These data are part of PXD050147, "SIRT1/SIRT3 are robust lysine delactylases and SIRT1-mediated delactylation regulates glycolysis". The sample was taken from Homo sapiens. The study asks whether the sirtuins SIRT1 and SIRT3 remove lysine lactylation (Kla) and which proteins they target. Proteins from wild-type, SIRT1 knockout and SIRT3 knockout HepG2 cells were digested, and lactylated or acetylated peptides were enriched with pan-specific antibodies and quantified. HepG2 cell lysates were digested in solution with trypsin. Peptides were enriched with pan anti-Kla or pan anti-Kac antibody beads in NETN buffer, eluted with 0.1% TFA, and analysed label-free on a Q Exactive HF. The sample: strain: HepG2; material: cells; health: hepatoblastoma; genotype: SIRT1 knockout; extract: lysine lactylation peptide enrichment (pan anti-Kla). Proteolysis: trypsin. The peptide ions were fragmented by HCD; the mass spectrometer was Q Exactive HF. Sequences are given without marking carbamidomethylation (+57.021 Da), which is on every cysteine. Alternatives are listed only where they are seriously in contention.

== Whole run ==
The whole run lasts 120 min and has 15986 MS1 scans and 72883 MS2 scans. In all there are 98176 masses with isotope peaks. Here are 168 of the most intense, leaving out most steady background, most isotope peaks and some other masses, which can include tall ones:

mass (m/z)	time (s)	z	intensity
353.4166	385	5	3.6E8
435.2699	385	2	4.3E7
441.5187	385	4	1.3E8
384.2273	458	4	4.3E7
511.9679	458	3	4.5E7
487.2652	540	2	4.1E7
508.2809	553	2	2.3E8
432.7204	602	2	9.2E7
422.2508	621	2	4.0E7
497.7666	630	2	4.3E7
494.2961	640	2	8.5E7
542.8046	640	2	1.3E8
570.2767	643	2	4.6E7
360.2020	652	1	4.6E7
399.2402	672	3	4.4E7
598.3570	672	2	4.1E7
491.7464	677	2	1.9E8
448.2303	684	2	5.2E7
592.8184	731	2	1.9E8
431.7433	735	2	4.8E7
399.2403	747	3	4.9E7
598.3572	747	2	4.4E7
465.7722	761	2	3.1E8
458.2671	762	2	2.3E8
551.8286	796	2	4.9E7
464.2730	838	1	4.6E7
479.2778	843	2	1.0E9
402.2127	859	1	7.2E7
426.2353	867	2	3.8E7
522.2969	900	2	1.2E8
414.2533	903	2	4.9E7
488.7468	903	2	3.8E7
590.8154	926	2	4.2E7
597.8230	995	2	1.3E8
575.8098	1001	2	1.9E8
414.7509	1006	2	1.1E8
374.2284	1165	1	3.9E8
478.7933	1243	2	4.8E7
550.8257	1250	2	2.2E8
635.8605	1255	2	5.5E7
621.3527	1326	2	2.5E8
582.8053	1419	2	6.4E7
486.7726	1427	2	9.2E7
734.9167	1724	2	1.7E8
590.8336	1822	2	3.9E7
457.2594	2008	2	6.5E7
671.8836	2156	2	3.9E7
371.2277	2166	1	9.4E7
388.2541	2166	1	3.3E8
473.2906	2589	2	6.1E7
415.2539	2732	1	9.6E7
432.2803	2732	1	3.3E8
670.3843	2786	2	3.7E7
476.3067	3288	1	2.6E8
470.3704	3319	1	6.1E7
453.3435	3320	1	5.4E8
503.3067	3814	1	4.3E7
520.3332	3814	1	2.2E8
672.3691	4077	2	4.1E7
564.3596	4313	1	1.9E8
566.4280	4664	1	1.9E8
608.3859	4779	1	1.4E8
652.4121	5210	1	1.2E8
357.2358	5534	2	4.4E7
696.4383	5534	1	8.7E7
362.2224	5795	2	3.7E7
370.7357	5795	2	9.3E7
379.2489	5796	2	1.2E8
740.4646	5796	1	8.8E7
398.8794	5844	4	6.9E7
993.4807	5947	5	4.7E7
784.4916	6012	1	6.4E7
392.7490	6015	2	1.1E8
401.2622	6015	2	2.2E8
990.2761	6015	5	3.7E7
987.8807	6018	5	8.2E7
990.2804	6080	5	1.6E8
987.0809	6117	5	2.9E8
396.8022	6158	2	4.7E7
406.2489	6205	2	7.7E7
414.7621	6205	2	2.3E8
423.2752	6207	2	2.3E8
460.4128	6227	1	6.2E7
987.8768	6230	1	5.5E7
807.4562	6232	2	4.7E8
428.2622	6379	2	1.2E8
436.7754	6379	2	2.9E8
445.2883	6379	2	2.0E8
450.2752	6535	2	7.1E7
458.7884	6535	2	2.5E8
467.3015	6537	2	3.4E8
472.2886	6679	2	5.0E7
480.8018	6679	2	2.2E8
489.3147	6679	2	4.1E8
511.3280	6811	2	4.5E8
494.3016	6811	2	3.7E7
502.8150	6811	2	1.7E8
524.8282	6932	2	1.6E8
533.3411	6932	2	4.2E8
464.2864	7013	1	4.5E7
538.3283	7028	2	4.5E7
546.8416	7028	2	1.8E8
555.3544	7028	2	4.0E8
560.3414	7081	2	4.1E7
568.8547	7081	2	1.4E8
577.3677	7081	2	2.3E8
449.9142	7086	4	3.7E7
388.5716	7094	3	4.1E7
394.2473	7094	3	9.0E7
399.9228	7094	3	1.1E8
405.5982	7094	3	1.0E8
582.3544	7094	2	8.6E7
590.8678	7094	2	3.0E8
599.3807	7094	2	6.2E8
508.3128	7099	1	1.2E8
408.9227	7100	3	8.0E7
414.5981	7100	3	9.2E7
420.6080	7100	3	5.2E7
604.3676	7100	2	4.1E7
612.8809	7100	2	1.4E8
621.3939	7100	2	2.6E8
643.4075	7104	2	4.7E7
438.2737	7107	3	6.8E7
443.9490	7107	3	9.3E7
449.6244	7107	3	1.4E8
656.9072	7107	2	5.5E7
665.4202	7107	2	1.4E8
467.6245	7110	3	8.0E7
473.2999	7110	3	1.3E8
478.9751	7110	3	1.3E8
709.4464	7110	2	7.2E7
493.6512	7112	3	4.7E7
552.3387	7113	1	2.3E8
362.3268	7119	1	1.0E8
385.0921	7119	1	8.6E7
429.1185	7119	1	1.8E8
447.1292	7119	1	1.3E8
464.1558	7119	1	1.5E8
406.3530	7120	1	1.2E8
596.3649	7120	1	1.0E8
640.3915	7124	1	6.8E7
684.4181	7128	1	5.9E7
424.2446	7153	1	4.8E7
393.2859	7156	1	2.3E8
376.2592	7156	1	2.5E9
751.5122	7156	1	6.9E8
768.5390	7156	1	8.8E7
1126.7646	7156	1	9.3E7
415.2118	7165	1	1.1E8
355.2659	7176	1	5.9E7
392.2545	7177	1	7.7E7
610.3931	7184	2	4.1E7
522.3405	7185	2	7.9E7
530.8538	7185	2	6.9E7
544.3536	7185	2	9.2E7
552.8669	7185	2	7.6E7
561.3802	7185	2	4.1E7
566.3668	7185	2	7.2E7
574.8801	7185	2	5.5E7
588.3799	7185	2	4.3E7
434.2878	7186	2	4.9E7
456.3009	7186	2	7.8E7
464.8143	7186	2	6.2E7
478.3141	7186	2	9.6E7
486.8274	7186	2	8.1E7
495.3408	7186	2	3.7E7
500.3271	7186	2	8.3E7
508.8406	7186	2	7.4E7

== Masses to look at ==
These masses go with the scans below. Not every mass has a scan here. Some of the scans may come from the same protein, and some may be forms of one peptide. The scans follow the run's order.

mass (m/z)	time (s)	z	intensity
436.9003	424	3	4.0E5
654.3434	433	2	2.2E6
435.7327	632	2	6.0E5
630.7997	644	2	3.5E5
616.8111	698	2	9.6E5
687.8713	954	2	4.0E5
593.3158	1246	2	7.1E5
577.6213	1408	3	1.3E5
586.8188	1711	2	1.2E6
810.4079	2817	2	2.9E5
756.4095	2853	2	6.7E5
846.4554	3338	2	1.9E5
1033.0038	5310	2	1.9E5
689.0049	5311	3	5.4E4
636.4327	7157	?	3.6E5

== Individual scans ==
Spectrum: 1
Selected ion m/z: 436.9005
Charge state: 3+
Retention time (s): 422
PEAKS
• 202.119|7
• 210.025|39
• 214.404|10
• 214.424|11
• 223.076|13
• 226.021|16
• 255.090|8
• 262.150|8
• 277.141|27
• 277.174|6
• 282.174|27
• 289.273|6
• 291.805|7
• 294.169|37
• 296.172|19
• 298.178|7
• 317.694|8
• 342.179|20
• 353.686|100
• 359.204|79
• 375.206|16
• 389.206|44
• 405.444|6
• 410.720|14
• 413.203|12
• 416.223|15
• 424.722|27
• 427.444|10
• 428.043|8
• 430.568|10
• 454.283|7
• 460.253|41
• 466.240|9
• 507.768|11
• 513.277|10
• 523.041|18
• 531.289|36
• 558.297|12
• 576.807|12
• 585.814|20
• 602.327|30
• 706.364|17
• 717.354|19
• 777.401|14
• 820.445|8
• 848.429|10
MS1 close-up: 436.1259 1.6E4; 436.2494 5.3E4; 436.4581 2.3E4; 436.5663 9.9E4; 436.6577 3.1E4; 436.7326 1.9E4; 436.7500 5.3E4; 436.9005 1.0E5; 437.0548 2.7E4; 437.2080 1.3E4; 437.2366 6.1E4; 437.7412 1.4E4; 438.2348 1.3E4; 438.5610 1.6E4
Interpretation: HRPK(lac)DAATPSR selected as M+1
Reliability: highly likely, 90%
Protein: Pre-mRNA-splicing factor ATP-dependent RNA helicase PRP16 (DHX38, Q92620)
Peak identities:
ion	m/z
y2	262.150
b2-NH3	277.141
b2	294.169
b4^2	296.172
internal-PK(lac)	298.178
y3-NH3	342.179
b5^2	353.686
y3	359.204
b6^2	389.206
internal-PK(lac)D	413.203
b7^2	424.722
y4	460.253
b8-H2O^2	466.240
y9^2	507.768
y5-H2O	513.277
y5	531.289
y10-H2O^2	576.807
y10^2	585.814
y6	602.327
b5	706.364
y7	717.354
b6	777.401

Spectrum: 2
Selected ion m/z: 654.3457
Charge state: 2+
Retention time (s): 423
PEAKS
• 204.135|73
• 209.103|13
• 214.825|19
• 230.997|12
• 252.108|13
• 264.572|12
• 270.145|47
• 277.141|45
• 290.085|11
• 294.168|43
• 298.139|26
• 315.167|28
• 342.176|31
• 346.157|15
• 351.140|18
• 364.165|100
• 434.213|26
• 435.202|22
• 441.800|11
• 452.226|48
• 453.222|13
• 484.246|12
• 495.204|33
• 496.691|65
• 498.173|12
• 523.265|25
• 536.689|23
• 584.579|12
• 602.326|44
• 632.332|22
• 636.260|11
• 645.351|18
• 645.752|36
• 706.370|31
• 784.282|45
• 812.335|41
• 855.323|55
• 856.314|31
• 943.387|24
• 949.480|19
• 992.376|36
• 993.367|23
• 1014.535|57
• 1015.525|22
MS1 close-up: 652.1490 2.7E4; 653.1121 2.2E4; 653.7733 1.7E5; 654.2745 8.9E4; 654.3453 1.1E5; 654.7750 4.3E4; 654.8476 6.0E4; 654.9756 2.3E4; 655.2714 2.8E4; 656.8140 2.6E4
Interpretation: HRPK(lac)DAATPSR
Reliability: less likely, 35%
Protein: Pre-mRNA-splicing factor ATP-dependent RNA helicase PRP16 (DHX38, Q92620), if the peptide is right
Peak identities:
ion	m/z
internal-ATP	270.145
b2-NH3	277.141
b2	294.168
y3-NH3	342.176
y6	602.326
precursor-H2O^2	645.351
b5	706.370
b8	949.480
y9	1014.535

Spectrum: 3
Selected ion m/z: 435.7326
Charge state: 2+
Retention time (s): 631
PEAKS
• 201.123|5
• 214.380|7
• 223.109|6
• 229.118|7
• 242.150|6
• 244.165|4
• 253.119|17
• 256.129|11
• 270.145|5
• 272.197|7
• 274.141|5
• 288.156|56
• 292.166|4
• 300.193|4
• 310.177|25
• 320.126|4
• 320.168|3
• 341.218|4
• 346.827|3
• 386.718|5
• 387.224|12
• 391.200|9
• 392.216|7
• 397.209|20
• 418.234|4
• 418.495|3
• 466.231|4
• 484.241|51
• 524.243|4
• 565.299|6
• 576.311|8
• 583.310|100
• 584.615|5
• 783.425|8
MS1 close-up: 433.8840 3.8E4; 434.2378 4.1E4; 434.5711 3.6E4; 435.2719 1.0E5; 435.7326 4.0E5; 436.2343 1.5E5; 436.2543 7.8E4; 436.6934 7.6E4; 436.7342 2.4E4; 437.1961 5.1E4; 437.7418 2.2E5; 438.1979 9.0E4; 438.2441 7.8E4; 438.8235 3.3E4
Interpretation: SK(lac)VSSYK
Reliability: more likely than not, 75%
Protein: Pre-mRNA-splicing factor ATP-dependent RNA helicase PRP16 (DHX38, Q92620), if the peptide is right
Peak identities:
ion	m/z
b4-NH3^2	229.118
internal-VSS-H2O	256.129
b2-H2O	270.145
internal-K(lac)V-CO	272.197
internal-VSS	274.141
b2	288.156
y2-H2O	292.166
internal-K(lac)V	300.193
y2	310.177
b3	387.224
y6^2	392.216
y3	397.209
y4-H2O	466.231
y4	484.241
y5-H2O	565.299
y5	583.310
y6	783.425

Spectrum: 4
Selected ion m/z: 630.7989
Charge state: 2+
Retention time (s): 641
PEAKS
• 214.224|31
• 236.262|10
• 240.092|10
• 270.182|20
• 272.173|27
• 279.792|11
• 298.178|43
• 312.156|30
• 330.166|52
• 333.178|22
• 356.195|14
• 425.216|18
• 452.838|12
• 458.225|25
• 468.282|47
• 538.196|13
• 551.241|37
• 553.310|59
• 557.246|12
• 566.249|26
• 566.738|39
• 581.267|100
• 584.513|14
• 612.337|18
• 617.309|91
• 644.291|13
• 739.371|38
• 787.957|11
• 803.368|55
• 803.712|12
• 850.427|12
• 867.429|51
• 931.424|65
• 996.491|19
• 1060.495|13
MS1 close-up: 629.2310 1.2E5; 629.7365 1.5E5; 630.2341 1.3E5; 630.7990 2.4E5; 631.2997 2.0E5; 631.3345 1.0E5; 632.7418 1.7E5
Interpretation: K(lac)EQGEPM(ox)TPR
Reliability: about even, 40%
Protein: Pre-mRNA-splicing factor ATP-dependent RNA helicase PRP16 (DHX38, Q92620), if the peptide is right
Peak identities:
ion	m/z
y2	272.173
b2-H2O	312.156
b2	330.166
y3-NH3	356.195
b3	458.225
y5-CH4SO	553.310
y5	617.309
b5	644.291
y7-CH4SO	739.371
y7	803.368
y8-CH4SO	867.429
y8	931.424

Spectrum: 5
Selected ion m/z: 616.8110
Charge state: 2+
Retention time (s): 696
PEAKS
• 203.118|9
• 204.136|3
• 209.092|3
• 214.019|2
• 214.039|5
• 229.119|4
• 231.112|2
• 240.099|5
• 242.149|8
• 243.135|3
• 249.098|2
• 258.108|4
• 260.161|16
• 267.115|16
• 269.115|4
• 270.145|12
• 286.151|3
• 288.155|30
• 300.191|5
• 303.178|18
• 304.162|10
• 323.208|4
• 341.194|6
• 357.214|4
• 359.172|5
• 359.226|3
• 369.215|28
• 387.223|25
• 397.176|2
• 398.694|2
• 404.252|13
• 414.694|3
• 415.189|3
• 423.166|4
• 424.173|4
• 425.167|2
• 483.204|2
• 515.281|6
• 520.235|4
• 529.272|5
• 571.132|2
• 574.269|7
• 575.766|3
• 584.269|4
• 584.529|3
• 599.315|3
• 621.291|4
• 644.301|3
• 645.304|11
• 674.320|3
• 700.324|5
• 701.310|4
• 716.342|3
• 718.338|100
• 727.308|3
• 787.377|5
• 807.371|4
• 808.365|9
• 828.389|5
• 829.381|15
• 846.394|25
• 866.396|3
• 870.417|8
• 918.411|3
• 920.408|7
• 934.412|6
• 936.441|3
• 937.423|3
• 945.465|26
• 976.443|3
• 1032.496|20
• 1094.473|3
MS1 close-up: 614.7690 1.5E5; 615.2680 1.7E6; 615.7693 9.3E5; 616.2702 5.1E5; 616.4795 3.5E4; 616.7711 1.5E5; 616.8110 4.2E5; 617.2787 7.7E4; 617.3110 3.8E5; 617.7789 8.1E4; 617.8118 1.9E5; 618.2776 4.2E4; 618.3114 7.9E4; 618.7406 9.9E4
Interpretation: K(lac)SVQPTSEER
Reliability: more likely than not, 75%
Protein: Septin-9 (SEPTIN9, Q9UHD8), if the peptide is right
Peak identities:
ion	m/z
a2	260.161
b2-H2O	270.145
y2-H2O	286.151
b2	288.155
y2	304.162
a3	359.226
b3-H2O	369.215
b3	387.223
y7-H2O^2	414.694
y3-H2O	415.189
b4	515.281
y4	520.235
y5	621.291
y6-H2O	700.324
y6-NH3	701.310
y6	718.338
y7-H2O	828.389
y7	846.394
y8	945.465
y9	1032.496

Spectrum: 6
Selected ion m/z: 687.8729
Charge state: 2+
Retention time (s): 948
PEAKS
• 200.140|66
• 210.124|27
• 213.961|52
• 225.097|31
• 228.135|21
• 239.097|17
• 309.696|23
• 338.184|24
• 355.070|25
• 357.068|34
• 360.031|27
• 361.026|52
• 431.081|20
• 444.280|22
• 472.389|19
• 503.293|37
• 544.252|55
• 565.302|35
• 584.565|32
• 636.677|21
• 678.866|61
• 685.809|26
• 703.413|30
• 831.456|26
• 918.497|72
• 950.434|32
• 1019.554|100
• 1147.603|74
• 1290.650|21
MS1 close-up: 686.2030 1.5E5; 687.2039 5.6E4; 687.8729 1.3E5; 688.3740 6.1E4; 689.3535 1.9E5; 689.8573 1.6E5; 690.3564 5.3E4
Interpretation: QVQTSQK(lac)NTLR
Reliability: highly likely, 90%
Protein: Desmoplakin (DSP, P15924)
Peak identities:
ion	m/z
a2	200.140
b2-H2O	210.124
b2	228.135
b3-H2O	338.184
y4	503.293
y9-H2O^2	565.302
precursor-H2O^2	678.866
y5	703.413
y6	831.456
y7	918.497
y8	1019.554
y9	1147.603

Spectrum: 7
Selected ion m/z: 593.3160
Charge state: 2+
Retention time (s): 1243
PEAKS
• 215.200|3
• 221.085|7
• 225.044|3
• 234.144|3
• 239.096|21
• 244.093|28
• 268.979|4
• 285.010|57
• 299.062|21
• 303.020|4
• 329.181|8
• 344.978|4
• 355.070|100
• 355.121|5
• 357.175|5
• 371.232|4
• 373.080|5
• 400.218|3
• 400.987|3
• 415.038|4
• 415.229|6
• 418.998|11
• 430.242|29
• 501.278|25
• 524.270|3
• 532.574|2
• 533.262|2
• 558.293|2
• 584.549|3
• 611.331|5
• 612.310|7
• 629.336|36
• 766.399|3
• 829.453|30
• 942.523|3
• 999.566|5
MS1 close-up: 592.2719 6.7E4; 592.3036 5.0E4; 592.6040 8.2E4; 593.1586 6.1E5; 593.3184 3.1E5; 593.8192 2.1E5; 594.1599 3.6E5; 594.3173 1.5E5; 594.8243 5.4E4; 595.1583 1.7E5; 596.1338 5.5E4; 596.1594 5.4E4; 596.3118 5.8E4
Interpretation: DAGLK(lac)QAPASR
Reliability: more likely than not, 75%
Protein: Septin-9 (SEPTIN9, Q9UHD8), if the peptide is right
Peak identities:
ion	m/z
b3	244.093
a4	329.181
b4	357.175
internal-GLK(lac)	371.232
internal-K(lac)QA	400.218
y7^2	415.229
y4	430.242
y5	501.278
y6-H2O	611.331
y6-NH3	612.310
y6	629.336
y7	829.453
y9	999.566

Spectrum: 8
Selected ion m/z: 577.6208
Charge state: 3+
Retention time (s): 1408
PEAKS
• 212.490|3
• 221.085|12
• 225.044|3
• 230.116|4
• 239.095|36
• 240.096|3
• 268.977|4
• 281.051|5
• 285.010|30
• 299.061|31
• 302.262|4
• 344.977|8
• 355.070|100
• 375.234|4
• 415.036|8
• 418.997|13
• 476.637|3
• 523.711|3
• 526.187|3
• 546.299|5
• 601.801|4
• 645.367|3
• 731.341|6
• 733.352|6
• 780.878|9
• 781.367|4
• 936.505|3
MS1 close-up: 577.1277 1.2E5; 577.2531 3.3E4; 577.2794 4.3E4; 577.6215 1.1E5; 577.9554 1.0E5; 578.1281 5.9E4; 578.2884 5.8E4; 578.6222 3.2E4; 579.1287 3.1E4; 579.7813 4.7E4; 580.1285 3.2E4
Interpretation: AVVGSDHEYQVNGK(lac)R
Reliability: about even, 40%
Protein: Septin-9 (SEPTIN9, Q9UHD8), if the peptide is right
Peak identities:
ion	m/z
y2	375.234
y4	546.299
y9^2	601.801
y5	645.367
y12^2	731.341
y13^2	780.878
y7	936.505

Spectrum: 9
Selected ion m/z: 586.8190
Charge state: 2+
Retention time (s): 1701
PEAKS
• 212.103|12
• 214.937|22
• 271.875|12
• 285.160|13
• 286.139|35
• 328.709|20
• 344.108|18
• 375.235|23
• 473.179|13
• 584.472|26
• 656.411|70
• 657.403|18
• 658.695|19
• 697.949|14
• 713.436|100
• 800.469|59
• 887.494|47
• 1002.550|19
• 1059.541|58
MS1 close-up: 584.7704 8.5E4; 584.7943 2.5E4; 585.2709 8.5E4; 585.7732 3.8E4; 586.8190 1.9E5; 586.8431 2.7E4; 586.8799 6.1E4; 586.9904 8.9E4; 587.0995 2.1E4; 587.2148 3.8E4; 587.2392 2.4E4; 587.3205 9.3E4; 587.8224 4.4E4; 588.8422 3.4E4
Interpretation: LGDSSGPALK(lac)R
Reliability: more likely than not, 75%
Protein: Septin-9 (SEPTIN9, Q9UHD8), if the peptide is right
Peak identities:
ion	m/z
b3	286.139
y5^2	328.709
y2	375.235
y5	656.411
y6	713.436
y7	800.469
y8	887.494
y10	1059.541

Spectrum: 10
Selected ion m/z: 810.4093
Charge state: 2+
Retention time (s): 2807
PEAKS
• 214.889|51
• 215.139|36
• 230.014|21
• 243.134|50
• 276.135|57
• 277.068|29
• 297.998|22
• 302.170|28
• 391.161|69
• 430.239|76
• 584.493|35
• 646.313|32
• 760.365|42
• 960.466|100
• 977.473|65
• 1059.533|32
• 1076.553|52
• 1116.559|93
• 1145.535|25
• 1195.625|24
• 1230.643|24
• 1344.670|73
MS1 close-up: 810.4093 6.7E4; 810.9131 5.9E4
Interpretation: FQDLGVK(lac)NSEPSAR
Reliability: more likely than not, 75%
Protein: Septin-9 (SEPTIN9, Q9UHD8), if the peptide is right
Peak identities:
ion	m/z
b2	276.135
b3	391.161
y4	430.239
y6	646.313
y7	760.365
y8	960.466
y9	1059.533
y10	1116.559
y12	1344.670

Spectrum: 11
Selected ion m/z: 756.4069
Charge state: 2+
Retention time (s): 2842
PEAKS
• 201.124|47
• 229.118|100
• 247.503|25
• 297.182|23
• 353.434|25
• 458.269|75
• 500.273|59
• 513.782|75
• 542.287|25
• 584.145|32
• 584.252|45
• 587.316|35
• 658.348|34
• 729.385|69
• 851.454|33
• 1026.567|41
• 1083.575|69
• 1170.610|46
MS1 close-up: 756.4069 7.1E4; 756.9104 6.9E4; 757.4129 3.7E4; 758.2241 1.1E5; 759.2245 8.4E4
Interpretation: VELSGPK(lac)AAEPVSR
Reliability: more likely than not, 75%
Protein: Septin-9 (SEPTIN9, Q9UHD8), if the peptide is right
Peak identities:
ion	m/z
a2	201.124
b2	229.118
y4	458.269
y9^2	513.782
y10^2	542.287
y5	587.316
y6	658.348
y7	729.385
y9	1026.567
y10	1083.575
y11	1170.610

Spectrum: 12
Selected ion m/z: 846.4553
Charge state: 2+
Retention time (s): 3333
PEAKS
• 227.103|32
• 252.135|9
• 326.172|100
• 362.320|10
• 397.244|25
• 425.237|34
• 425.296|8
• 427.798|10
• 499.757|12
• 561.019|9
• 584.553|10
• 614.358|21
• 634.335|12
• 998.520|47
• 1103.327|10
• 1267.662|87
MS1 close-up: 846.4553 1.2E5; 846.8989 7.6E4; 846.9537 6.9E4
Interpretation: VPEVPTAPATDAAPK(lac)R
Reliability: less likely, 35%
Protein: Septin-9 (SEPTIN9, Q9UHD8), if the peptide is right
Peak identities:
ion	m/z
internal-PE	227.103
b3	326.172
a4	397.244
b4	425.237
y5	614.358
y12^2	634.335
y9	998.520
y12	1267.662

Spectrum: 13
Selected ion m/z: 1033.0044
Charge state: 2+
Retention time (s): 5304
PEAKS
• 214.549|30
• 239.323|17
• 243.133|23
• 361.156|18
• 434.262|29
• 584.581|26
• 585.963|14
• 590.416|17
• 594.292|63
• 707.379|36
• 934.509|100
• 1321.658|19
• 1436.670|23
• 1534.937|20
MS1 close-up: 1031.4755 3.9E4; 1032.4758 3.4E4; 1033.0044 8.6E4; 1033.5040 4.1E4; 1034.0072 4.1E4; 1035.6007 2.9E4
Interpretation: LEGTDLDCQVGGLICK(lac)SK
Reliability: about even, 40%
Protein: Pre-mRNA-splicing factor ATP-dependent RNA helicase PRP16 (DHX38, Q92620), if the peptide is right
Peak identities:
ion	m/z
b2	243.133
internal-CK(lac)	361.156
y3	434.262
y4	594.292
y5	707.379
y8	934.509
y11	1321.658
y12	1436.670

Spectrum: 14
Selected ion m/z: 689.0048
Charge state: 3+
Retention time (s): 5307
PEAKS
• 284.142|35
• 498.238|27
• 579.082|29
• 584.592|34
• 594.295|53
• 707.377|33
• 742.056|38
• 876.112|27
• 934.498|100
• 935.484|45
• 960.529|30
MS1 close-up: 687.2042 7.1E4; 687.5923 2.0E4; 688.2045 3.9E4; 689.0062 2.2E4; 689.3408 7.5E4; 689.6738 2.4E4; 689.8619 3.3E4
Interpretation: LEGTDLDCQVGGLICK(lac)SK
Reliability: about even, 40%
Protein: Pre-mRNA-splicing factor ATP-dependent RNA helicase PRP16 (DHX38, Q92620), if the peptide is right
Peak identities:
ion	m/z
y4	594.295
y5	707.377
y8	934.498

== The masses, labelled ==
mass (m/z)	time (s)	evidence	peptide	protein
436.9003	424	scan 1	HRPK(lac)DAATPSR selected as M+1	DHX38
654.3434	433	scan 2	HRPK(lac)DAATPSR (only a guess)	DHX38, if the peptide is right
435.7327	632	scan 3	SK(lac)VSSYK (uncertain)	DHX38, if the peptide is right
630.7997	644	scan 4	K(lac)EQGEPM(ox)TPR (only a guess)	DHX38, if the peptide is right
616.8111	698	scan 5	K(lac)SVQPTSEER (uncertain)	SEPTIN9, if the peptide is right
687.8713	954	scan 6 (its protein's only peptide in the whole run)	QVQTSQK(lac)NTLR	DSP (rests on one peptide)
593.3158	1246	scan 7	DAGLK(lac)QAPASR (uncertain)	SEPTIN9, if the peptide is right
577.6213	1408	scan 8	AVVGSDHEYQVNGK(lac)R (only a guess)	SEPTIN9, if the peptide is right
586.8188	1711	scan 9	LGDSSGPALK(lac)R (uncertain)	SEPTIN9, if the peptide is right
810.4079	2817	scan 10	FQDLGVK(lac)NSEPSAR (uncertain)	SEPTIN9, if the peptide is right
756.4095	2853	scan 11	VELSGPK(lac)AAEPVSR (uncertain)	SEPTIN9, if the peptide is right
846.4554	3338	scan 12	VPEVPTAPATDAAPK(lac)R (only a guess)	SEPTIN9, if the peptide is right
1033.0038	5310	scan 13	LEGTDLDCQVGGLICK(lac)SK (only a guess)	DHX38, if the peptide is right
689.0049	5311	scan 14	LEGTDLDCQVGGLICK(lac)SK (only a guess)	DHX38, if the peptide is right
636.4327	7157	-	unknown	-